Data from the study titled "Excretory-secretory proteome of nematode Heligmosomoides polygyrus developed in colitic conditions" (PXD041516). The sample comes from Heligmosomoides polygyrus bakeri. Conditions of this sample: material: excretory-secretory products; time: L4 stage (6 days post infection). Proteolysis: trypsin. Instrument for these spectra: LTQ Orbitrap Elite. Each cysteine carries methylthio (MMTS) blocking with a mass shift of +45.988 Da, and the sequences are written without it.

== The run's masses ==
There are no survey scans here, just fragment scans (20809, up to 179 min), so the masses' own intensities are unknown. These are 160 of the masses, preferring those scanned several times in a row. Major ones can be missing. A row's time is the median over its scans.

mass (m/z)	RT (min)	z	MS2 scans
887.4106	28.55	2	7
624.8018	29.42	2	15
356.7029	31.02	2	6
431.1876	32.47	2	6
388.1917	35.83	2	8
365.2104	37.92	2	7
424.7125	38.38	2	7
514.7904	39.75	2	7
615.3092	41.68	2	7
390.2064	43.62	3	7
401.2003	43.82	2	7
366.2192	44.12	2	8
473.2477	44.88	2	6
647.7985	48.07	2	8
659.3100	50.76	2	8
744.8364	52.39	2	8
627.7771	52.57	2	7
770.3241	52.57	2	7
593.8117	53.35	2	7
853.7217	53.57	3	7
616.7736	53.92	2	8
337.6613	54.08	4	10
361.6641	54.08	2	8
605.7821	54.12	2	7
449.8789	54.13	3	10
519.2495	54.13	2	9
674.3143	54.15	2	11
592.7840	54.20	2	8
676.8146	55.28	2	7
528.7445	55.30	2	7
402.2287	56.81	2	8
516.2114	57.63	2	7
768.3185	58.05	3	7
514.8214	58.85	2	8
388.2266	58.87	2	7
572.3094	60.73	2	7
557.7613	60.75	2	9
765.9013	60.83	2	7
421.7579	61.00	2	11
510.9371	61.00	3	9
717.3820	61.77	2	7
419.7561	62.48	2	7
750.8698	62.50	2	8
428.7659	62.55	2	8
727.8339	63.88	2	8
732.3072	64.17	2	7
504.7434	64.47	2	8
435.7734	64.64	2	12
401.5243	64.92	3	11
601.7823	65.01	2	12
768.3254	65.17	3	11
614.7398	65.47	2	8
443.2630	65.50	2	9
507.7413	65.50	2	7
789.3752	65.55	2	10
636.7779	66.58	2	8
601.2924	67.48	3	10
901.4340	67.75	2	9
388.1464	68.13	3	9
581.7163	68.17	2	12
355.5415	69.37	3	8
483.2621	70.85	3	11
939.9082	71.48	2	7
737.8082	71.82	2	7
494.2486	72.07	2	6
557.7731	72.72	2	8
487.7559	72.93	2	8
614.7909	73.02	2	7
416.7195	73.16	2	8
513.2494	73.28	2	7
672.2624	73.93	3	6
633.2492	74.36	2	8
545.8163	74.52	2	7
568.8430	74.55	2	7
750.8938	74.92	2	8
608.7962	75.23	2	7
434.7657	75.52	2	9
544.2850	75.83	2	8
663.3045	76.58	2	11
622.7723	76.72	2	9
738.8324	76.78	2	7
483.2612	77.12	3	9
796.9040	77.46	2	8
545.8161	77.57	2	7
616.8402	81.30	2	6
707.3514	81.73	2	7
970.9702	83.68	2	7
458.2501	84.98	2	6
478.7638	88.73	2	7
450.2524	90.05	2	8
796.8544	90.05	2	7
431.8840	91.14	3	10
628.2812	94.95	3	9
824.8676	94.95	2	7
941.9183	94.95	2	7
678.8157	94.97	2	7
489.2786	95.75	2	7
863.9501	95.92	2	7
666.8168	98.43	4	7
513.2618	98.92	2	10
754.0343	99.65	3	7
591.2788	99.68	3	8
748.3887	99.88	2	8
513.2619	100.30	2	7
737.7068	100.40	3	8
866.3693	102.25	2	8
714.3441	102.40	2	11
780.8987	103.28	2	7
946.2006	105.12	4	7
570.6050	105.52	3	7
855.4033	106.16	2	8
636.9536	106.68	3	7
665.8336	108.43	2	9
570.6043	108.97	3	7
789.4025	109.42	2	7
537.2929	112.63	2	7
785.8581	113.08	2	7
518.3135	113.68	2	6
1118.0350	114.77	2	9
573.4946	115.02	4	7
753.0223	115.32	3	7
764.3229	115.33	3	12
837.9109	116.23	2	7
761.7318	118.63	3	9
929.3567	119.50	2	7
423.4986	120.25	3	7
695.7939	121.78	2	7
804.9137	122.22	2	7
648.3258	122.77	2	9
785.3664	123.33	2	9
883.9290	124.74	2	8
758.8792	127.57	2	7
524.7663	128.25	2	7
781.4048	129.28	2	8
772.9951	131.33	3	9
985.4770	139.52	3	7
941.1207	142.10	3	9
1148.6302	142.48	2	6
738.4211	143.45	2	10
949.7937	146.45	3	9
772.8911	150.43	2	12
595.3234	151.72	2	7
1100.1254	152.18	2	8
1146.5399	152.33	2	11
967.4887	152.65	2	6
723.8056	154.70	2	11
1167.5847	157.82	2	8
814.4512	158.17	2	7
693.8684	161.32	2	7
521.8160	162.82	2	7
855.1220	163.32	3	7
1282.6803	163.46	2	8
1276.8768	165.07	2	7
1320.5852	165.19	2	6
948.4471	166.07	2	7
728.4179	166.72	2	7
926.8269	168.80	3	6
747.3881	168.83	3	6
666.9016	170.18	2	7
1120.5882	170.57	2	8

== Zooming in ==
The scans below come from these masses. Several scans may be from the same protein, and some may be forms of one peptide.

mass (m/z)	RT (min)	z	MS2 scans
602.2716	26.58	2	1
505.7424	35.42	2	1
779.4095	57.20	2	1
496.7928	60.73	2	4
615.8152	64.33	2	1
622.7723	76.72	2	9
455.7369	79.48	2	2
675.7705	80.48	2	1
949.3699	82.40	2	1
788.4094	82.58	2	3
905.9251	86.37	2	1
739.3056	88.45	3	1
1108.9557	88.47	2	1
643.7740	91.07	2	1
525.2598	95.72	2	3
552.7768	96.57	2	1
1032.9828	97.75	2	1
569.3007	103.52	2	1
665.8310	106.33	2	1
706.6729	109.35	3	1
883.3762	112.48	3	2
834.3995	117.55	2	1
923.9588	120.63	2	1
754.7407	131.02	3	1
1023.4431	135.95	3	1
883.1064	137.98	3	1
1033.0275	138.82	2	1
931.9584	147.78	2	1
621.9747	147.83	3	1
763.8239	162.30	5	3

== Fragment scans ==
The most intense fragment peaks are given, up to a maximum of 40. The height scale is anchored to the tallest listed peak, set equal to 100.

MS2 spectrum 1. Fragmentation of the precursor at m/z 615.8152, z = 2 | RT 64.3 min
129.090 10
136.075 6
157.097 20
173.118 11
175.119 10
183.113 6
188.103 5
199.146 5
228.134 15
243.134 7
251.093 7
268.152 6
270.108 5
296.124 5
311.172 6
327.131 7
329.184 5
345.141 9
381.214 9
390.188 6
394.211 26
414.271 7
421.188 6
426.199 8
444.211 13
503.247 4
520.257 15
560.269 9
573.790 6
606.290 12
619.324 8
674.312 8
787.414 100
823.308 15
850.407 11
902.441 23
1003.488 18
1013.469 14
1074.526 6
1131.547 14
Ions assigned: 157.10 is b2, 175.12 is y1, 199.15 is internal VV, 228.13 is b3, 311.17 is b4-18, 329.18 is b4, 345.14 is internal GATD, 394.21 is y7^2+, 421.19 is y3, 426.20 is b5-18, 444.21 is b5, 520.26 is y4, 619.32 is y5, 787.41 is y7, 902.44 is y8, 1003.49 is y9, 1074.53 is y10, 1131.55 is y11
Matches:
#1 VGATDPAVVMDR 90%
Protein: hydroxyacylglutathione hydrolase (HPBE_LOCUS8156, A0A3P7ZBS5)

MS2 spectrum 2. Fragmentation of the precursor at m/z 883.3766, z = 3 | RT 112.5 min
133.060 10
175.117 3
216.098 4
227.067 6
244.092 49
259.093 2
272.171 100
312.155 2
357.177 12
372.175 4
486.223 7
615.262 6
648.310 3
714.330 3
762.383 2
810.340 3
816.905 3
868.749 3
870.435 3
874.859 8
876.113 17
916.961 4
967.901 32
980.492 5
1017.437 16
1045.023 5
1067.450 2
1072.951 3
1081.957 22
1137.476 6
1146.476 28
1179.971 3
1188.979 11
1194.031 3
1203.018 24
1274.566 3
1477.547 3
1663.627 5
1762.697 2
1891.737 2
Ions assigned: 175.12 is y1, 216.10 is a2, 227.07 is b2-17, 244.09 is b2, 259.09 is internal EE, 272.17 is y2, 357.18 is b3, 372.18 is internal LEE, 486.22 is b4, 615.26 is b5, 648.31 is y5, 714.33 is b6, 810.34 is y13^2+, 874.86 is y14^2+, 967.90 is y15^2+, 1017.44 is y16^2+, 1072.95 is y17-18^2+, 1081.96 is y17^2+, 1137.48 is y18-18^2+, 1146.48 is y18^2+, 1179.97 is b19-18^2+, 1188.98 is b19^2+, 1203.02 is y19^2+, 1274.57 is y10
Matches:
#1 DQLEEVWEETDHMDKDNFDPR 99%
Protein: EF-hand domain-containing protein (HPBE_LOCUS15079, A0A183G1K0)

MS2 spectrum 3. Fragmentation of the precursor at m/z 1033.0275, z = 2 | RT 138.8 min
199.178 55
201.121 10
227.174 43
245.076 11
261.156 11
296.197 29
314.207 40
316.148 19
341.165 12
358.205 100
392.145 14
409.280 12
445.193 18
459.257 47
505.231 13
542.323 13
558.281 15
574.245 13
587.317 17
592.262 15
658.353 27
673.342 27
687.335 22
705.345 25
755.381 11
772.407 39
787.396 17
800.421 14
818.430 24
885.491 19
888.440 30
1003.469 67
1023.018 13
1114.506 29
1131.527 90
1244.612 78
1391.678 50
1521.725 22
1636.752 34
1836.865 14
Ions assigned: 199.18 is a2, 227.17 is b2, 245.08 is internal DE, 261.16 is y2, 296.20 is b3-18, 314.21 is b3, 316.15 is internal SLD, 358.21 is y3, 392.15 is internal DEF, 409.28 is b4-18, 445.19 is internal SLDE, 459.26 is y4, 505.23 is internal LDEF, 542.32 is b5, 587.32 is y5, 658.35 is y6, 687.34 is y12-18^2+, 787.40 is y7, 800.42 is b7-18, 818.43 is b7, 888.44 is y8, 1003.47 is y9, 1023.02 is parent-17^2+, 1114.51 is y10-17, 1131.53 is y10, 1244.61 is y11, 1391.68 is y12
Matches:
#1 LISLDEFLQDTEAQTPNK with an M+3 precursor 99%
Protein: EF-hand domain-containing protein (HPBE_LOCUS15079, A0A183G1K0)

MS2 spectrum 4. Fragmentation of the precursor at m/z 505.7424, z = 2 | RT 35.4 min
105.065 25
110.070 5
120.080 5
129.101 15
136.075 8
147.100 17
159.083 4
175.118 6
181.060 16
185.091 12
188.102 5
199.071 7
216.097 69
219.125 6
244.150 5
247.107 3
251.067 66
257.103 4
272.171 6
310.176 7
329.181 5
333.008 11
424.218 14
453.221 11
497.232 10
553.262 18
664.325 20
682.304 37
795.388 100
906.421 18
Ions assigned: 129.10 is y1-18, 136.08 is imm. Y, 188.10 is a2, 199.07 is b2-17, 216.10 is b2, 310.18 is y2, 329.18 is b3, 424.22 is y4, 453.22 is y8-18^2+, 497.23 is parent-17^2+, 553.26 is y5, 682.30 is y6, 795.39 is y7, 906.42 is y8-17
Matches:
#1 SQLEEGGYK 99%
Protein: D-lactate dehydratase (HPBE_LOCUS6647, A0A183FID5)

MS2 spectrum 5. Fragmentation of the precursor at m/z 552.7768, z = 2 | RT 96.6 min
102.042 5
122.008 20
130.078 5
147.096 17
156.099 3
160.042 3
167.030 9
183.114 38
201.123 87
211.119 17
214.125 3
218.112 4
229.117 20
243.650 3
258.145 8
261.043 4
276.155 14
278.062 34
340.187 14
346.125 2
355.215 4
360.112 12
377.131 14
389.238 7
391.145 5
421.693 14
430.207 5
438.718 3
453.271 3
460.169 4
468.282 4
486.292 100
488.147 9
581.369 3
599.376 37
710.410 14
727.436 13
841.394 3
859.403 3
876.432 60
Ions assigned: 201.12 is a2, 229.12 is b2, 243.65 is y4^2+, 258.15 is y2-18, 276.16 is y2, 278.06 is internal CQ, 340.19 is internal PLE, 355.22 is y6-18^2+, 377.13 is internal VCQ, 389.24 is y3, 391.15 is internal CQL, 430.21 is y7-17^2+, 438.72 is y7^2+, 453.27 is internal LPLE, 468.28 is y4-18, 486.29 is y4, 581.37 is y5-18, 599.38 is y5, 710.41 is y6-17, 727.44 is y6, 859.40 is y7-17, 876.43 is y7
Matches:
#1 EVCQLPLEK 99%
Protein: Kunitz/Bovine pancreatic trypsin inhibitor domain protein (HPBE_LOCUS19742, A0A3P8CDK5)

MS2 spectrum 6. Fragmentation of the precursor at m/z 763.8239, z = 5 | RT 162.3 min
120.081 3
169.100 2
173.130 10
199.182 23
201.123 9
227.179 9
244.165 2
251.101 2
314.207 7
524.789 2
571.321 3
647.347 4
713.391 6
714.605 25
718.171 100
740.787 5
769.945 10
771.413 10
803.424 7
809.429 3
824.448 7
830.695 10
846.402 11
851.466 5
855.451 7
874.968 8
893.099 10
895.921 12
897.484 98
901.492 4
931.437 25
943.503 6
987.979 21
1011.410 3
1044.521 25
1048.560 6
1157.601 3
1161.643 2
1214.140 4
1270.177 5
Ions assigned: none
Matches: not identified

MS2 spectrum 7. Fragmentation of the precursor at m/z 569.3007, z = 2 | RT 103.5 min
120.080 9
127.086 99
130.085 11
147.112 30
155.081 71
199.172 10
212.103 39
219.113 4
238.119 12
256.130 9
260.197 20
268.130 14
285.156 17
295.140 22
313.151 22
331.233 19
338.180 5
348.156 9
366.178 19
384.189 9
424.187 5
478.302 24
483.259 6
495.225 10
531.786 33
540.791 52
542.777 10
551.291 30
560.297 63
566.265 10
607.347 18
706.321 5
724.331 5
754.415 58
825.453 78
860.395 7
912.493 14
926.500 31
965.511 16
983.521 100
Ions assigned: 120.08 is imm. F, 127.09 is a2, 130.09 is y1-17, 147.11 is y1, 155.08 is b2, 212.10 is b3, 219.11 is internal AF, 238.12 is internal PGT-18, 256.13 is internal PGT, 260.20 is y2, 285.16 is a4, 295.14 is b4-18, 313.15 is b4, 331.23 is y3, 348.16 is internal AFE, 366.18 is b5-18, 384.19 is b5, 424.19 is internal FEF, 478.30 is y4, 483.26 is y9-18^2+, 495.23 is internal AFEF, 531.79 is y10-18^2+, 540.79 is y10^2+, 560.30 is parent-18^2+, 607.35 is y5, 754.42 is y6, 825.45 is y7, 860.40 is b9-18, 926.50 is y8, 965.51 is y9-18, 983.52 is y9
Matches:
#1 GPGTAFEFALK 99%
Protein: D-lactate dehydratase (HPBE_LOCUS6647, A0A183FID5)

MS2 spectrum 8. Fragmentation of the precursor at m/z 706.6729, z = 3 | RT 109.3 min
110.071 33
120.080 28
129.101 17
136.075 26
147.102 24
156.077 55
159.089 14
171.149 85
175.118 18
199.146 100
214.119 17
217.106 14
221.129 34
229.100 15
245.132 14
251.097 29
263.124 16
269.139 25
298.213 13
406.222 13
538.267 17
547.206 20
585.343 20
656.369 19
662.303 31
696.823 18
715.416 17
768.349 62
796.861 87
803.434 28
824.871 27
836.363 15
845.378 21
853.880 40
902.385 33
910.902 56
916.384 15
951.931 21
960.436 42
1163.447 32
Ions assigned: 110.07 is imm. H, 120.08 is imm. F, 156.08 is y1, 171.15 is a2, 199.15 is b2, 214.12 is internal VN, 298.21 is b3, 406.22 is y3, 656.37 is y5, 662.30 is y11^2+, 768.35 is y13^2+, 796.86 is y14^2+, 803.43 is y6, 853.88 is y15^2+, 902.39 is y16-17^2+, 910.90 is y16^2+, 951.93 is y17-17^2+, 960.44 is y17^2+
Matches:
#1 VVVNNGPDGCQSVFHLHLH 99%
Protein: HIT domain-containing protein (A0A183GJ95)

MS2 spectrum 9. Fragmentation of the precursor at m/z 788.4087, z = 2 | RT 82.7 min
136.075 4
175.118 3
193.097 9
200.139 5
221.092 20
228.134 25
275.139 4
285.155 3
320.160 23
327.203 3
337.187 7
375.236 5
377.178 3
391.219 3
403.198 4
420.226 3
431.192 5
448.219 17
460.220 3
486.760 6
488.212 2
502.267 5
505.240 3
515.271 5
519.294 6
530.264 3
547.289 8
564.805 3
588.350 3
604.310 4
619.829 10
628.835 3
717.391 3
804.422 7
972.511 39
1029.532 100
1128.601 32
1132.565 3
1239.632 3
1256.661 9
Ions assigned: 136.08 is imm. Y, 175.12 is y1, 193.10 is a2, 200.14 is internal VQ-28, 221.09 is b2, 228.13 is internal VQ, 285.16 is internal QVG, 320.16 is b3, 327.20 is internal VQV, 375.24 is y3, 420.23 is a4, 431.19 is b4-17, 448.22 is b4, 486.76 is y9^2+, 515.27 is y10^2+, 519.29 is a5, 530.26 is b5-17, 547.29 is b5, 564.81 is y11^2+, 588.35 is y5, 604.31 is b6, 619.83 is y12-18^2+, 628.84 is y12^2+, 717.39 is y6, 804.42 is y7, 972.51 is y9, 1029.53 is y10, 1128.60 is y11, 1239.63 is y12-17, 1256.66 is y12
Matches:
#1 GYVQVGPASENVSLR 99%
Protein: Transthyretin-like family protein (HPBE_LOCUS13621, A0A183FYB3)

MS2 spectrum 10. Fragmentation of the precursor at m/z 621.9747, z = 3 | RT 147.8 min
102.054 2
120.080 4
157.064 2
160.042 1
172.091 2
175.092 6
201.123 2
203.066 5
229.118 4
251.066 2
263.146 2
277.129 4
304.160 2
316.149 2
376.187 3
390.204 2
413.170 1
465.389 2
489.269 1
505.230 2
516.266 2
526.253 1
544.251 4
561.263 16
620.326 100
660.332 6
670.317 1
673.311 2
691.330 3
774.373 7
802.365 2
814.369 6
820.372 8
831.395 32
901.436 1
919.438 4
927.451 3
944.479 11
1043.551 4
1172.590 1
Ions assigned: 102.05 is imm. E, 120.08 is imm. F, 201.12 is internal DL-28, 203.07 is b2, 229.12 is internal DL, 304.16 is y2, 316.15 is b3, 376.19 is internal DLF, 390.20 is internal LFE, 413.17 is b4-18, 489.27 is internal LDLF, 505.23 is internal DLFE, 526.25 is b5-18, 561.26 is y4, 660.33 is y5, 691.33 is b6, 774.37 is y6, 802.37 is b7-18, 814.37 is y7-17, 820.37 is b7, 831.40 is y7, 901.44 is b8-18, 919.44 is b8, 927.45 is y8-17, 944.48 is y8, 1043.55 is y9, 1172.59 is y10
Matches:
#1 SDLDLFEVLGNVEQER with an M+1 precursor 99%
Protein: ACT domain-containing protein (HPBE_LOCUS25698, A0A183GSM9)

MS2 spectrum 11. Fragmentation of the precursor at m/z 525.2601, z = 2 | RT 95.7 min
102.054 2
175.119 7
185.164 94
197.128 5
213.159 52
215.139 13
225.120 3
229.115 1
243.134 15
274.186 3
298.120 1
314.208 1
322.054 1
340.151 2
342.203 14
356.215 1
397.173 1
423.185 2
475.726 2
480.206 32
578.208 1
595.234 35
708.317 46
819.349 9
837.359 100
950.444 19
Ions assigned: 102.05 is imm. E, 175.12 is y1, 185.16 is a2, 213.16 is b2, 215.14 is internal LE-28, 243.13 is internal LE, 274.19 is y2, 298.12 is y5^2+, 314.21 is a3, 322.05 is internal DGC, 342.20 is b3, 423.19 is y3, 475.73 is y8^2+, 480.21 is y4, 578.21 is y5-17, 595.23 is y5, 708.32 is y6, 819.35 is y7-18, 837.36 is y7, 950.44 is y8
Matches:
#1 VLELDGCVR 99%
Protein: Transthyretin-like family protein (HPBE_LOCUS13621, A0A183FYB3)

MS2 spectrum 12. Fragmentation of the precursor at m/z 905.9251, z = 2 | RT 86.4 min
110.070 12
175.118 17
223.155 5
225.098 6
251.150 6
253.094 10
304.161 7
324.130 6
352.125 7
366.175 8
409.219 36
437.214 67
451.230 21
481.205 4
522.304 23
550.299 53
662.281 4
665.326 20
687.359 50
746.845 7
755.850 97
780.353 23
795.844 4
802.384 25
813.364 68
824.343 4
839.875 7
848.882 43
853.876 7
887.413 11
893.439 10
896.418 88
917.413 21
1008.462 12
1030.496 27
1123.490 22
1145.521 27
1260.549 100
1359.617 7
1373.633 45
Ions assigned: 110.07 is imm. H, 175.12 is y1, 223.16 is internal HI-28, 225.10 is internal DH-28, 251.15 is internal HI, 253.09 is internal DH, 304.16 is y2, 324.13 is internal ADH, 366.18 is internal DHI, 409.22 is a4, 437.21 is b4, 451.23 is y3, 481.21 is internal DHID, 522.30 is a5, 550.30 is b5, 665.33 is b6, 687.36 is y5, 746.85 is y12-18^2+, 755.85 is y12^2+, 780.35 is b7, 802.38 is y6, 813.36 is y13^2+, 839.88 is y14-18^2+, 848.88 is y14^2+, 893.44 is b8, 896.42 is parent-18^2+, 917.41 is y7, 1008.46 is b9, 1030.50 is y8, 1123.49 is b10, 1145.52 is y9, 1260.55 is b11, 1359.62 is b12, 1373.63 is y11
Matches:
#1 IADHIDDLDDHVFER with an M+1 precursor 99%
Protein: EF-hand domain-containing protein (HPBE_LOCUS15079, A0A183G1K0)

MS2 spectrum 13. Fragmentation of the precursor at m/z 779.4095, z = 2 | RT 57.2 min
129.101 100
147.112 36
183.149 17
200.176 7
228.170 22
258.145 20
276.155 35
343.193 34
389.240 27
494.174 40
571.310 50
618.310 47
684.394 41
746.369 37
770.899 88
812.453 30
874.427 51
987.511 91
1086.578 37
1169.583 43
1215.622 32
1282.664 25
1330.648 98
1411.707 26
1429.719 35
Ions assigned: 129.10 is y1-18, 147.11 is y1, 200.18 is a2, 228.17 is b2, 258.15 is y2-18, 276.16 is y2, 389.24 is y3, 571.31 is b5, 618.31 is y6, 684.39 is b6, 746.37 is y7, 770.90 is parent-17^2+, 812.45 is b7, 874.43 is y8, 987.51 is y9, 1086.58 is y10, 1169.58 is b11, 1215.62 is y11, 1282.66 is b12, 1330.65 is y12, 1411.71 is b13, 1429.72 is y13
Matches:
#1 KVDEVLQQGGDIEK 99%
Protein: Saposin B-type domain-containing protein (HPBE_LOCUS9842, A0A183FQ61)

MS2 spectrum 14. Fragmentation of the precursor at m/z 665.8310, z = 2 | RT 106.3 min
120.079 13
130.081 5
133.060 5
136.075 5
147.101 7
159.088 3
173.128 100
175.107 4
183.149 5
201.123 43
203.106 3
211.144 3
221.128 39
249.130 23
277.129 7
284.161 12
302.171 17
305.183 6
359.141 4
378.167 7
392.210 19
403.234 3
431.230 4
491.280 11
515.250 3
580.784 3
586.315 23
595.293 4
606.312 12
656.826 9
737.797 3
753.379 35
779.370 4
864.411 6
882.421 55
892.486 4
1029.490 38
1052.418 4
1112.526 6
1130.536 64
Ions assigned: 120.08 is imm. F, 173.13 is a2, 201.12 is b2, 284.16 is b3-18, 302.17 is b3, 305.18 is y3, 378.17 is internal TFE, 392.21 is y4, 431.23 is b4-18, 491.28 is y5, 515.25 is y9^2+, 606.31 is y6, 656.83 is parent-18^2+, 753.38 is y7, 864.41 is y8-18, 882.42 is y8, 1029.49 is y9, 1112.53 is y10-18, 1130.54 is y10
Matches:
#1 SITFEFDVSGTK 99%
Protein: Transthyretin-like family protein (HPBE_LOCUS13621, A0A183FYB3)

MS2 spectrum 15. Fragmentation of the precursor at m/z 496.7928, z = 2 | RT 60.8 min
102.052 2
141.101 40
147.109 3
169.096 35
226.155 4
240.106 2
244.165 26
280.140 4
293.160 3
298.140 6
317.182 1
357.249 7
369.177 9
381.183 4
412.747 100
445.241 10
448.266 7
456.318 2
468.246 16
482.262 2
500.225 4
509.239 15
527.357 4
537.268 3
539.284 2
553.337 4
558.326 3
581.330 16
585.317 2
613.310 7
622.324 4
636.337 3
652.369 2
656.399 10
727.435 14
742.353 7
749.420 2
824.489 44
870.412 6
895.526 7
Ions assigned: 141.10 is a2, 169.10 is b2, 226.16 is y2-18, 244.17 is y2, 298.14 is internal PAE, 357.25 is y3, 369.18 is internal APAE, 412.75 is y8^2+, 448.27 is y9^2+, 456.32 is y4, 468.25 is internal PAEAV, 527.36 is y5, 537.27 is b6, 581.33 is internal PAEAVL, 636.34 is b7, 656.40 is y6, 727.44 is y7, 749.42 is b8, 824.49 is y8, 895.53 is y9
Matches:
#1 PAPAEAVLPK 99%
Protein: Transthyretin-like family protein (HPBE_LOCUS13621, A0A183FYB3)

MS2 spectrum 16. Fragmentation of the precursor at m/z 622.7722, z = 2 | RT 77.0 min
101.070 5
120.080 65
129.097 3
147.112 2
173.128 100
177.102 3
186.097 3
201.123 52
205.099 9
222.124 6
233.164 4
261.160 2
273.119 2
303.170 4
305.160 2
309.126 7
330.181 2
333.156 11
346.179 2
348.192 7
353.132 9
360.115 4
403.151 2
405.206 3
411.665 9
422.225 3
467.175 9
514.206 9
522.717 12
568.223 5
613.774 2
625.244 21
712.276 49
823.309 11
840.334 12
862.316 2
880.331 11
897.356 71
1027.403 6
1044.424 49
Ions assigned: 101.07 is imm. Q, 120.08 is imm. F, 147.11 is y1, 173.13 is a2, 177.10 is internal FG-28, 201.12 is b2, 205.10 is internal FG, 233.16 is internal LF-28, 261.16 is internal LF, 273.12 is internal GQS, 330.18 is b3-18, 333.16 is internal FGQ, 348.19 is b3, 353.13 is y3, 411.67 is y8-18^2+, 467.18 is y4, 514.21 is y10-17^2+, 522.72 is y10^2+, 568.22 is y5, 613.77 is parent-18^2+, 625.24 is y6, 712.28 is y7, 823.31 is y8-17, 840.33 is y8, 880.33 is y9-17, 897.36 is y9, 1027.40 is y10-17, 1044.42 is y10
Matches:
#1 SLFGQSGTNCGK 99%
Protein: Sushi domain-containing protein (HPBE_LOCUS2544, A0A183F8Q1)

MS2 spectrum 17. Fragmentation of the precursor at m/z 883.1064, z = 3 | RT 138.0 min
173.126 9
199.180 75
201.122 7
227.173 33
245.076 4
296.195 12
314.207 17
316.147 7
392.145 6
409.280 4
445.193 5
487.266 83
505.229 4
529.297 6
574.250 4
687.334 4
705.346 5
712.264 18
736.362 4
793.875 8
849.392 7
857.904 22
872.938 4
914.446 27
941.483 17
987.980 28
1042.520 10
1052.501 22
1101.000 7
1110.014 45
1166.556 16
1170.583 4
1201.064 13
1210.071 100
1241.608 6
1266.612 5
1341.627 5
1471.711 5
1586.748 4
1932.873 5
Ions assigned: 173.13 is internal IS-28, 199.18 is a2, 201.12 is internal IS, 227.17 is b2, 245.08 is internal DE, 296.20 is b3-18, 314.21 is b3, 392.15 is internal DEF, 409.28 is b4-18, 445.19 is internal SLDE, 487.27 is y4, 505.23 is internal LDEF, 736.36 is y13^2+, 793.88 is y14^2+, 849.39 is y15-17^2+, 857.90 is y15^2+, 914.45 is y16^2+, 941.48 is y8, 987.98 is y17^2+, 1042.52 is y9, 1052.50 is y18^2+, 1101.00 is y19-18^2+, 1110.01 is y19^2+, 1166.56 is y20^2+, 1170.58 is y10, 1201.06 is y21-18^2+, 1210.07 is y21^2+, 1266.61 is y22^2+, 1471.71 is y13, 1586.75 is y14
Matches:
#1 LISLDEFLQDTEAQTPNKDPGWK with an M+2 precursor 99%
Protein: EF-hand domain-containing protein (HPBE_LOCUS15079, A0A183G1K0)

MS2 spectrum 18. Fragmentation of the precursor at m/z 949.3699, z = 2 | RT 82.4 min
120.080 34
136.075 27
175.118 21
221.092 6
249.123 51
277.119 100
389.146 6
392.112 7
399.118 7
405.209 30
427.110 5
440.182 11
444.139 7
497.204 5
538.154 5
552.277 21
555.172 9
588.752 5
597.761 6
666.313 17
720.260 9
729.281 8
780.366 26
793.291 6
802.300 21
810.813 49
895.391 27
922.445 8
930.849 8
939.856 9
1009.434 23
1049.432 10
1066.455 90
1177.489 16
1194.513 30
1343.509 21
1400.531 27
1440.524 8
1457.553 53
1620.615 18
Ions assigned: 120.08 is imm. F, 136.08 is imm. Y, 175.12 is y1, 221.09 is internal YG, 249.12 is a2, 277.12 is b2, 405.21 is y3, 427.11 is internal YGGC, 440.18 is b3, 497.20 is b4, 552.28 is y4, 588.75 is y10-18^2+, 597.76 is y10^2+, 729.28 is y13^2+, 780.37 is y6, 802.30 is y14-17^2+, 810.81 is y14^2+, 895.39 is y7, 939.86 is parent-18^2+, 1009.43 is y8, 1049.43 is y9-17, 1066.46 is y9, 1177.49 is y10-17, 1194.51 is y10, 1343.51 is y11, 1400.53 is y12, 1440.52 is y13-17, 1457.55 is y13, 1620.62 is y14
Matches:
#1 FEYGGCQGNDNNFETR with an M+1 precursor 99%
Protein: Kunitz/Bovine pancreatic trypsin inhibitor domain protein (HPBE_LOCUS19742, A0A3P8CDK5)

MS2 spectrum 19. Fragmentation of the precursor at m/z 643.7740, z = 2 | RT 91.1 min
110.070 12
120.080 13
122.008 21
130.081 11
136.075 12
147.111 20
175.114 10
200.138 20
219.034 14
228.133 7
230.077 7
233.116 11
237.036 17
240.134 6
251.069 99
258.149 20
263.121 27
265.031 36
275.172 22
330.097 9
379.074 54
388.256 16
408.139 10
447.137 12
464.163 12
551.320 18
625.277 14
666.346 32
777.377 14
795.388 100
Ions assigned: 122.01 is a1, 136.08 is imm. Y, 147.11 is y1, 200.14 is internal NI-28, 228.13 is internal NI, 230.08 is internal DN, 237.04 is a2, 265.03 is b2, 275.17 is y2, 379.07 is b3, 388.26 is y3, 408.14 is internal EDY, 551.32 is y4, 666.35 is y5, 777.38 is y6-18, 795.39 is y6
Matches:
#1 CDNIEDYLQK 99%
Protein: Hyaluronidase (HPBE_LOCUS4670, A0A3P8AQV6)

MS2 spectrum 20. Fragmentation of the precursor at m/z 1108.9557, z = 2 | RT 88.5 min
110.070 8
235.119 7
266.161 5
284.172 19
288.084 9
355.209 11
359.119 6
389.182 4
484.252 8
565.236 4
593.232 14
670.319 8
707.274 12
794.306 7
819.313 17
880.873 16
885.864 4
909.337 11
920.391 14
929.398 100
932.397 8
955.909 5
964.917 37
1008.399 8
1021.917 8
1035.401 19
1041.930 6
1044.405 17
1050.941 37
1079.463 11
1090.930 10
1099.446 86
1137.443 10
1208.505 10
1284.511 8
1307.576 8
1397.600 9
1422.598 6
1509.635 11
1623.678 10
Ions assigned: 110.07 is imm. H, 235.12 is internal PH, 266.16 is y2-18, 284.17 is y2, 288.08 is b3, 355.21 is y3, 359.12 is b4, 484.25 is y4, 565.24 is a6, 593.23 is b6, 670.32 is y6, 707.27 is b7, 794.31 is b8, 819.31 is y7, 880.87 is y15^2+, 909.34 is b9, 920.39 is y16-18^2+, 929.40 is y16^2+, 932.40 is y8, 955.91 is y17-18^2+, 964.92 is y17^2+, 1008.40 is b10, 1035.40 is b19^2+, 1041.93 is y19-18^2+, 1050.94 is y19^2+, 1079.46 is y9, 1099.45 is parent-18^2+, 1137.44 is b11, 1208.51 is y10, 1284.51 is b12, 1307.58 is y11, 1397.60 is b13, 1422.60 is y12, 1509.64 is y13, 1623.68 is y14
Matches:
#1 DGDAPHNSDVEFICGEEAHK with an M+1 precursor 99%
Protein: Sushi domain-containing protein (HPBE_LOCUS4420, A0A183FDQ9)

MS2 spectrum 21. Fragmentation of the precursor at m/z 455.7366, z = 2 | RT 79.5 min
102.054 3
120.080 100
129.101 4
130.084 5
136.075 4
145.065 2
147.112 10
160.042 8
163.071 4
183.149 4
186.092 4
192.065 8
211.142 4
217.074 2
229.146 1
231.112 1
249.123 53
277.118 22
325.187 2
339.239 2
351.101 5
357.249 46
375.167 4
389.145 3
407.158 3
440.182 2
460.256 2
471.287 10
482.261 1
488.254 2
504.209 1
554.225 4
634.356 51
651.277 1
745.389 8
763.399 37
Ions assigned: 102.05 is imm. E, 120.08 is imm. F, 129.10 is y1-18, 136.08 is imm. Y, 147.11 is y1, 183.15 is internal PL-28, 211.14 is internal PL, 249.12 is a2, 277.12 is b2, 325.19 is internal NPL, 339.24 is y3-18, 357.25 is y3, 375.17 is internal YNP, 389.15 is internal EYN-18, 407.16 is internal EYN, 440.18 is b3, 471.29 is y4, 488.25 is internal YNPL, 504.21 is internal EYNP, 554.23 is b4, 634.36 is y5, 651.28 is b5, 745.39 is y6-18, 763.40 is y6
Matches:
#1 FEYNPLK 99%
Protein: Hyaluronidase (HPBE_LOCUS4670, A0A3P8AQV6)

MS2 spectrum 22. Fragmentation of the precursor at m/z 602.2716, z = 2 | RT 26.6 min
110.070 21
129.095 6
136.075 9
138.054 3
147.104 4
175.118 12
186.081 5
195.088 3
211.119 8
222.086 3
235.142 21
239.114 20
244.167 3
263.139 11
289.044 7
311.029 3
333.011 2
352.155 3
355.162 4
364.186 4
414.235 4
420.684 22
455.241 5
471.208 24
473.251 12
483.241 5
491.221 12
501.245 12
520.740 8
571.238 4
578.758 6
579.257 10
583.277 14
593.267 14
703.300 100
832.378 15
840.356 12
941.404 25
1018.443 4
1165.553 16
Ions assigned: 110.07 is imm. H, 136.08 is imm. Y, 175.12 is y1, 211.12 is internal TH-28, 235.14 is a2, 239.11 is internal TH, 263.14 is b2, 352.16 is y6^2+, 364.19 is b3, 420.68 is y7^2+, 471.21 is y8^2+, 473.25 is a4, 483.24 is b4-18, 491.22 is y4, 501.25 is b4, 520.74 is y9^2+, 593.27 is parent-18^2+, 703.30 is y6, 840.36 is y7, 941.40 is y8
Matches:
#1 YVTHPDSNDR 99%
Protein: hydroxyacylglutathione hydrolase (HPBE_LOCUS8156, A0A3P7ZBS5)

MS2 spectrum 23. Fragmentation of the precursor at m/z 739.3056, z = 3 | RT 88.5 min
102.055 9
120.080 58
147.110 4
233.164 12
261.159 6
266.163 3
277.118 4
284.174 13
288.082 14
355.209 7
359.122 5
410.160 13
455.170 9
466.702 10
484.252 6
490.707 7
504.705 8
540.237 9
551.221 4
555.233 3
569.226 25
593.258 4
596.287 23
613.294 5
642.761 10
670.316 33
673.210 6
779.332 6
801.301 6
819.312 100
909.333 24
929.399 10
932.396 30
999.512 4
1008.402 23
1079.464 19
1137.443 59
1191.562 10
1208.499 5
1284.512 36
Ions assigned: 102.06 is imm. E, 120.08 is imm. F, 233.16 is internal FI-28, 261.16 is internal FI, 266.16 is y2-18, 277.12 is internal EF, 284.17 is y2, 288.08 is b3, 355.21 is y3, 359.12 is b4, 410.16 is y7^2+, 455.17 is b9^2+, 466.70 is y8^2+, 484.25 is y4, 504.71 is b10^2+, 540.24 is y9^2+, 551.22 is internal PHNSD, 569.23 is b11^2+, 613.29 is y5, 642.76 is b12^2+, 670.32 is y6, 801.30 is y7-18, 819.31 is y7, 909.33 is b9, 929.40 is y16^2+, 932.40 is y8, 1008.40 is b10, 1079.46 is y9, 1137.44 is b11, 1208.50 is y10, 1284.51 is b12
Matches:
#1 DGDAPHNSDVEFICGEEAHK 99%
Protein: Sushi domain-containing protein (HPBE_LOCUS4420, A0A183FDQ9)

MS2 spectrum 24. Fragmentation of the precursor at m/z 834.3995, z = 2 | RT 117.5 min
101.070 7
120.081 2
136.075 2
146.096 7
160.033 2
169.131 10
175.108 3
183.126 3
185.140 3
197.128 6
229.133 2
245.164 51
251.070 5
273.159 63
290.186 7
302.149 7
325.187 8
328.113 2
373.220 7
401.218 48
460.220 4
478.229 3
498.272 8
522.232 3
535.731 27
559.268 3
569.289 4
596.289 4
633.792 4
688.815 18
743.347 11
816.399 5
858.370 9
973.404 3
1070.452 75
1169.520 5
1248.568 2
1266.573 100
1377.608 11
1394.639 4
Ions assigned: none
Matches: none found

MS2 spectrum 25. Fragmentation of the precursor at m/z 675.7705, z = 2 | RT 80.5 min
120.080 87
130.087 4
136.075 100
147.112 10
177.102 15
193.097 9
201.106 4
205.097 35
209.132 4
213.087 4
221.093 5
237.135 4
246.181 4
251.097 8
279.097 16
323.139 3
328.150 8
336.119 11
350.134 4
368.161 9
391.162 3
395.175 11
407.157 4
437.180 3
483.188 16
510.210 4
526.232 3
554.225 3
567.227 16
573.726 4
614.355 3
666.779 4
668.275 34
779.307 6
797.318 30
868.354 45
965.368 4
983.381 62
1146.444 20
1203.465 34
Ions assigned: 120.08 is imm. F, 130.09 is y1-17, 136.08 is imm. Y, 147.11 is y1, 177.10 is a2, 193.10 is internal GY-28, 205.10 is b2, 221.09 is internal GY, 246.18 is y2, 279.10 is internal YD, 336.12 is internal GYD, 350.13 is internal YDA, 368.16 is b3, 395.18 is y3, 407.16 is internal GYDA, 483.19 is b4, 510.21 is y4, 526.23 is a5, 554.23 is b5, 567.23 is y5, 573.73 is y10^2+, 668.28 is y6, 779.31 is y7-18, 797.32 is y7, 868.35 is y8, 965.37 is y9-18, 983.38 is y9, 1146.44 is y10, 1203.47 is y11
Matches:
#1 FGYDAETGDCVK 99%
Protein: Kunitz/Bovine pancreatic trypsin inhibitor domain protein (HPBE_LOCUS19742, A0A3P8CDK5)

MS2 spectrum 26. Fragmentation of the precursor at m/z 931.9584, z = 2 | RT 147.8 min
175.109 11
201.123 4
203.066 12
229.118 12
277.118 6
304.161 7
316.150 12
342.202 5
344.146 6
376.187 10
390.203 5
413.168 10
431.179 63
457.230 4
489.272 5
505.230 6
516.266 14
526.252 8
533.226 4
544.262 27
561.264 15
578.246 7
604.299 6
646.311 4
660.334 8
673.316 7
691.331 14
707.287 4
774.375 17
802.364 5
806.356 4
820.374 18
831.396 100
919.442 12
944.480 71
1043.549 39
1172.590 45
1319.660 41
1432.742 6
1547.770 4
Ions assigned: 201.12 is internal DL-28, 203.07 is b2, 229.12 is internal DL, 277.12 is internal FE, 304.16 is y2, 316.15 is b3, 342.20 is internal LDL, 344.15 is internal DLD, 376.19 is internal DLF, 390.20 is internal LFE, 413.17 is b4-18, 431.18 is b4, 457.23 is internal DLDL, 489.27 is internal LDLF, 505.23 is internal DLFE, 516.27 is a5, 526.25 is b5-18, 544.26 is b5, 561.26 is y4, 660.33 is y5, 673.32 is b6-18, 691.33 is b6, 774.38 is y6, 802.36 is b7-18, 820.37 is b7, 831.40 is y7, 919.44 is b8, 944.48 is y8, 1043.55 is y9, 1172.59 is y10, 1319.66 is y11, 1432.74 is y12, 1547.77 is y13
Matches:
#1 SDLDLFEVLGNVEQER 99%
Protein: ACT domain-containing protein (HPBE_LOCUS25698, A0A183GSM9)

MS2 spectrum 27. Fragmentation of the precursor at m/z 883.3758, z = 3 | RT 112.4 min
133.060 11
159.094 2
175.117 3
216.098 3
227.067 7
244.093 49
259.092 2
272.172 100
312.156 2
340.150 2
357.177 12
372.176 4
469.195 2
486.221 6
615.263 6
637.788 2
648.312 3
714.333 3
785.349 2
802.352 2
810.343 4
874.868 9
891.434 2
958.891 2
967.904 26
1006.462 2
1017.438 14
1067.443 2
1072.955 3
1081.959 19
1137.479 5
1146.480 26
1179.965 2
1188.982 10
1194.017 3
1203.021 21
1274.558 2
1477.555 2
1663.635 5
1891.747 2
The same precursor as scan 2 and at about the same time. The peaks in common include scan 2's y10, y13^2+, y14^2+, y15^2+, y16^2+, y17^2+, y18^2+ and y19^2+.
Ions assigned: 159.09 is imm. W, 175.12 is y1, 216.10 is a2, 227.07 is b2-17, 244.09 is b2, 259.09 is internal EE, 272.17 is y2, 340.15 is b3-17, 357.18 is b3, 372.18 is internal LEE, 469.20 is b4-17, 486.22 is b4, 615.26 is b5, 637.79 is y10^2+, 648.31 is y5, 714.33 is b6, 802.35 is y19^3+, 810.34 is y13^2+, 874.87 is y14^2+, 891.43 is y7, 958.89 is y15-18^2+, 967.90 is y15^2+, 1006.46 is y8, 1017.44 is y16^2+, 1072.96 is y17-18^2+, 1081.96 is y17^2+, 1146.48 is y18^2+, 1179.97 is b19-18^2+, 1188.98 is b19^2+, 1194.02 is y19-18^2+, 1203.02 is y19^2+, 1274.56 is y10
Matches:
#1 DQLEEVWEETDHMDKDNFDPR 99%
Protein: EF-hand domain-containing protein (HPBE_LOCUS15079, A0A183G1K0)

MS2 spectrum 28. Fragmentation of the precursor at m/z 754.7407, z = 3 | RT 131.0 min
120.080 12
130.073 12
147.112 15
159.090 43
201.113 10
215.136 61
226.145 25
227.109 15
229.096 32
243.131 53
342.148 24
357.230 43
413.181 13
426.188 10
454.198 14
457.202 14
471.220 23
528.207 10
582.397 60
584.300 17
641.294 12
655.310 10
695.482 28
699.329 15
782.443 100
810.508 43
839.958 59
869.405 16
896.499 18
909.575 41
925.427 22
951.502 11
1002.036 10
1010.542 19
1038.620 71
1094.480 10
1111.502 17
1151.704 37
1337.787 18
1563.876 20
Ions assigned: 147.11 is y1, 159.09 is imm. W, 243.13 is b2, 413.18 is internal PEW, 454.20 is b4-17, 457.20 is internal NNID, 471.22 is b4, 528.21 is internal DPEW, 582.40 is y5, 584.30 is b5, 655.31 is internal PEWLE, 695.48 is y6, 699.33 is b6, 782.44 is y13^2+, 810.51 is y7, 839.96 is y14^2+, 896.50 is y15^2+, 909.58 is y8, 925.43 is b8, 1002.04 is y17-17^2+, 1010.54 is y17^2+, 1038.62 is y9, 1094.48 is b9-17, 1111.50 is b9, 1151.70 is y10, 1337.79 is y11, 1563.88 is y13
Matches:
#1 LENNIDPEWLEVDIPKPIK 99%
Protein: KH domain-containing protein (HPBE_LOCUS7995, A0A183FL87)

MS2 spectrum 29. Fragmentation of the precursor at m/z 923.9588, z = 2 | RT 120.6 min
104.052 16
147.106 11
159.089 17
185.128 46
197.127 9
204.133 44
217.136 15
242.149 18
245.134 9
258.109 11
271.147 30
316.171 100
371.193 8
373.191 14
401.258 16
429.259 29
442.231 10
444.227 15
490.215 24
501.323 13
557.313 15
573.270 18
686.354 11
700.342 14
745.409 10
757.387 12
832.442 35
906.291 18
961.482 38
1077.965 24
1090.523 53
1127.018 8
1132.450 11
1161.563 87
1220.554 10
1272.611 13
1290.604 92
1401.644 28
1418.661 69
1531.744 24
Ions assigned: 104.05 is imm. M, 185.13 is b2, 204.13 is y2, 242.15 is internal LQ, 258.11 is internal QE, 316.17 is b3, 371.19 is internal LQE, 373.19 is internal MLQ, 401.26 is a4, 429.26 is b4, 442.23 is internal LQEA, 444.23 is internal AMLQ, 557.31 is b5, 686.35 is b6, 745.41 is y7, 757.39 is b7, 832.44 is y8, 961.48 is y9, 1090.52 is y10, 1161.56 is y11, 1272.61 is y12-18, 1290.60 is y12, 1401.64 is y13-17, 1418.66 is y13, 1531.74 is y14
Matches:
#1 IAMLQEAEESDEALLGK 99%
Protein: HIT domain-containing protein (A0A183GJ95)

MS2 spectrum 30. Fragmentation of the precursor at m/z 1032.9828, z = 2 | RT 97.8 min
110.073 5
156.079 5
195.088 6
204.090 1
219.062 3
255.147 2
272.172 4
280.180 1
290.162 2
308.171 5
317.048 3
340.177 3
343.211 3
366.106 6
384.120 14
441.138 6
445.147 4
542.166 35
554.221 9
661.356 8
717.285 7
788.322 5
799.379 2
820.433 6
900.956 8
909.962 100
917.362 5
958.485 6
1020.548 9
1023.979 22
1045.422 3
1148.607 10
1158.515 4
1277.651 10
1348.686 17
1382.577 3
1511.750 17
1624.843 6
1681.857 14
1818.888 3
Ions assigned: 110.07 is imm. H, 195.09 is internal HG, 219.06 is a2, 255.15 is y2-17, 272.17 is y2, 308.17 is internal HGL, 343.21 is y3, 366.11 is b3-18, 384.12 is b3, 441.14 is b4, 554.22 is b5, 717.29 is b6, 788.32 is b7, 820.43 is y8, 900.96 is y17-18^2+, 909.96 is y17^2+, 917.36 is b8, 958.49 is y18^2+, 1020.55 is y10, 1023.98 is parent-18^2+, 1045.42 is b9, 1148.61 is y11, 1158.52 is b10, 1277.65 is y12, 1348.69 is y13, 1511.75 is y14, 1624.84 is y15, 1681.86 is y16
Matches:
#1 CPHGLYAEQLSGTAFTAPR 99%
Protein: Homogentisate 1,2-dioxygenase (HPBE_LOCUS912, A0A183F419)

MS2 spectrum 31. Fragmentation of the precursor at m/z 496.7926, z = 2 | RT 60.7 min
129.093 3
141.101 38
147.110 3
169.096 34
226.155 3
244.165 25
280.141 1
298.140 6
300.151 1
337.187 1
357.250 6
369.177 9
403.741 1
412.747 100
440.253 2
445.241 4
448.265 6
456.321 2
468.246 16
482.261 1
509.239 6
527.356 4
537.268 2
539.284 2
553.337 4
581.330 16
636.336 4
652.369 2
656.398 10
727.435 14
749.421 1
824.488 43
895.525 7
The same precursor as scan 15 and at about the same time. Shared peaks include scan 15's y4, y5, y6, y7, y8, y8^2+, y9 and y9^2+.
Ions assigned: 141.10 is a2, 169.10 is b2, 226.16 is y2-18, 244.17 is y2, 298.14 is internal PAE, 337.19 is b4, 357.25 is y3, 369.18 is internal APAE, 403.74 is y8-18^2+, 412.75 is y8^2+, 448.27 is y9^2+, 456.32 is y4, 468.25 is internal PAEAV, 527.36 is y5, 537.27 is b6, 581.33 is internal PAEAVL, 636.34 is b7, 656.40 is y6, 727.44 is y7, 749.42 is b8, 824.49 is y8, 895.53 is y9
Matches:
#1 PAPAEAVLPK 99%
Protein: Transthyretin-like family protein (HPBE_LOCUS13621, A0A183FYB3)

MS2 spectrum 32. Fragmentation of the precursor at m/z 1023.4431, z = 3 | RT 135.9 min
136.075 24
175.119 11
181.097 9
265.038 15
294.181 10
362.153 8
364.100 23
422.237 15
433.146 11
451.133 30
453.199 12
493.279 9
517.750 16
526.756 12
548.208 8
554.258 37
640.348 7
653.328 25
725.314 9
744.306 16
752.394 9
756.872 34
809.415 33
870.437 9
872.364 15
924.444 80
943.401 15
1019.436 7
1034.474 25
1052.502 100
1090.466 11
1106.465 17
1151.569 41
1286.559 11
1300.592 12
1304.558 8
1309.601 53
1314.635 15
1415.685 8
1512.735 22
Ions assigned: 136.08 is imm. Y, 175.12 is y1, 294.18 is internal PPV, 364.10 is b3, 422.24 is internal PPVQ, 451.13 is b4, 493.28 is internal PPVQA, 517.75 is y9-18^2+, 526.76 is y9^2+, 554.26 is y4, 640.35 is internal PPVQAF, 653.33 is y5, 744.31 is b7, 752.39 is y6, 756.87 is y13^2+, 809.42 is y7, 872.36 is b8, 924.44 is y8, 943.40 is b9, 1052.50 is y9, 1090.47 is b10, 1151.57 is y10, 1300.59 is y23-18^2+, 1309.60 is y23^2+, 1314.64 is y11, 1415.69 is y12, 1512.74 is y13
Matches:
#1 CDVSPPVQAFTECSPTYVQN(+0.98)GVVTYDR 99%
Protein: Sushi domain-containing protein (HPBE_LOCUS2544, A0A183F8Q1)

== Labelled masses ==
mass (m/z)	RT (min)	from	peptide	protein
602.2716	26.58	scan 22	YVTHPDSNDR	hydroxyacylglutathione hydrolase (A0A3P7ZBS5)
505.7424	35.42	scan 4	SQLEEGGYK	D-lactate dehydratase (A0A183FID5)
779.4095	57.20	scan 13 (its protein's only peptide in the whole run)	KVDEVLQQGGDIEK	Saposin B-type domain-containing protein (A0A183FQ61) (rests on one peptide)
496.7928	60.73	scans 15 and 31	PAPAEAVLPK	Transthyretin-like family protein (A0A183FYB3)
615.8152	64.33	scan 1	VGATDPAVVMDR	hydroxyacylglutathione hydrolase (A0A3P7ZBS5)
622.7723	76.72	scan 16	SLFGQSGTNCGK	Sushi domain-containing protein (A0A183F8Q1)
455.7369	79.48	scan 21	FEYNPLK	Hyaluronidase (A0A3P8AQV6)
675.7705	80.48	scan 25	FGYDAETGDCVK	Kunitz/Bovine pancreatic trypsin inhibitor domain protein (A0A3P8CDK5)
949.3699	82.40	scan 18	FEYGGCQGNDNNFETR with an M+1 precursor	Kunitz/Bovine pancreatic trypsin inhibitor domain protein (A0A3P8CDK5)
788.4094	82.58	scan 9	GYVQVGPASENVSLR	Transthyretin-like family protein (A0A183FYB3)
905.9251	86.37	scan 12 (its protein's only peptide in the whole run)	IADHIDDLDDHVFER with an M+1 precursor	EF-hand domain-containing protein (A0A183G1K0) (rests on one peptide)
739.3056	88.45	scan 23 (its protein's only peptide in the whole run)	DGDAPHNSDVEFICGEEAHK	Sushi domain-containing protein (A0A183FDQ9) (rests on one peptide)
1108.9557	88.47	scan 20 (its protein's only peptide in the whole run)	DGDAPHNSDVEFICGEEAHK with an M+1 precursor	Sushi domain-containing protein (A0A183FDQ9) (rests on one peptide)
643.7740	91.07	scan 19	CDNIEDYLQK	Hyaluronidase (A0A3P8AQV6)
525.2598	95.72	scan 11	VLELDGCVR	Transthyretin-like family protein (A0A183FYB3)
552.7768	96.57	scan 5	EVCQLPLEK	Kunitz/Bovine pancreatic trypsin inhibitor domain protein (A0A3P8CDK5)
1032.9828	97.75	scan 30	CPHGLYAEQLSGTAFTAPR	Homogentisate 1,2-dioxygenase (A0A183F419)
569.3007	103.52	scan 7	GPGTAFEFALK	D-lactate dehydratase (A0A183FID5)
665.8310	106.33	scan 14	SITFEFDVSGTK	Transthyretin-like family protein (A0A183FYB3)
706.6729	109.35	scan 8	VVVNNGPDGCQSVFHLHLH	HIT domain-containing protein (A0A183GJ95)
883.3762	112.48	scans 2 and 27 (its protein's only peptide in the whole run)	DQLEEVWEETDHMDKDNFDPR	EF-hand domain-containing protein (A0A183G1K0) (rests on one peptide)
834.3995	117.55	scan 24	not assigned	-
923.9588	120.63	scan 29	IAMLQEAEESDEALLGK	HIT domain-containing protein (A0A183GJ95)
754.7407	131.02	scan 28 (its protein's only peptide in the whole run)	LENNIDPEWLEVDIPKPIK	KH domain-containing protein (A0A183FL87) (rests on one peptide)
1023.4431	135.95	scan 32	CDVSPPVQAFTECSPTYVQN(+0.98)GVVTYDR	Sushi domain-containing protein (A0A183F8Q1)
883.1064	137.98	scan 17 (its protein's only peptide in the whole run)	LISLDEFLQDTEAQTPNKDPGWK with an M+2 precursor	EF-hand domain-containing protein (A0A183G1K0) (rests on one peptide)
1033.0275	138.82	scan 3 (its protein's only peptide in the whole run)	LISLDEFLQDTEAQTPNK with an M+3 precursor	EF-hand domain-containing protein (A0A183G1K0) (rests on one peptide)
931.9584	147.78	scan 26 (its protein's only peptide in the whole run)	SDLDLFEVLGNVEQER	ACT domain-containing protein (A0A183GSM9) (rests on one peptide)
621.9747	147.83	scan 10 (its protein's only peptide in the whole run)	SDLDLFEVLGNVEQER with an M+1 precursor	ACT domain-containing protein (A0A183GSM9) (rests on one peptide)
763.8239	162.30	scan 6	not assigned	-

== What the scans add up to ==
- Scans 1 and 22: 2 peptides of hydroxyacylglutathione hydrolase (HPBE_LOCUS8156, A0A3P7ZBS5). These scans cover residues 93-102 and 210-221 of its 231 residues.
- Scans 2, 3, 12, 17 and 27: 4 peptides of EF-hand domain-containing protein (HPBE_LOCUS15079, A0A183G1K0). These scans cover residues 40-54, 174-194 and 259-281 of its 311 residues.
- Scans 4 and 7: 2 peptides of D-lactate dehydratase (HPBE_LOCUS6647, A0A183FID5). These scans cover residues 128-136 and 153-163 of its 185 residues.
- Scans 5, 18 and 25: 3 peptides of Kunitz/Bovine pancreatic trypsin inhibitor domain protein (HPBE_LOCUS19742, A0A3P8CDK5). These scans cover residues 36-51, 81-89 and 99-110 of its 136 residues.
- Scans 8 and 29: 2 peptides of HIT domain-containing protein (A0A183GJ95). These scans cover residues 75-91 and 111-129 of its 141 residues.
- Scans 9, 11, 14, 15 and 31: 4 peptides of Transthyretin-like family protein (HPBE_LOCUS13621, A0A183FYB3). These scans cover residues 20-43, 85-96 and 121-130 of its 130 residues.
- Scans 16 and 32: 2 peptides of Sushi domain-containing protein (HPBE_LOCUS2544, A0A183F8Q1). These scans cover residues 54-65 and 76-102 of its 133 residues.
- Scans 19 and 21: 2 peptides of Hyaluronidase (HPBE_LOCUS4670, A0A3P8AQV6). These scans cover residues 278-284 and 323-332 of its 385 residues.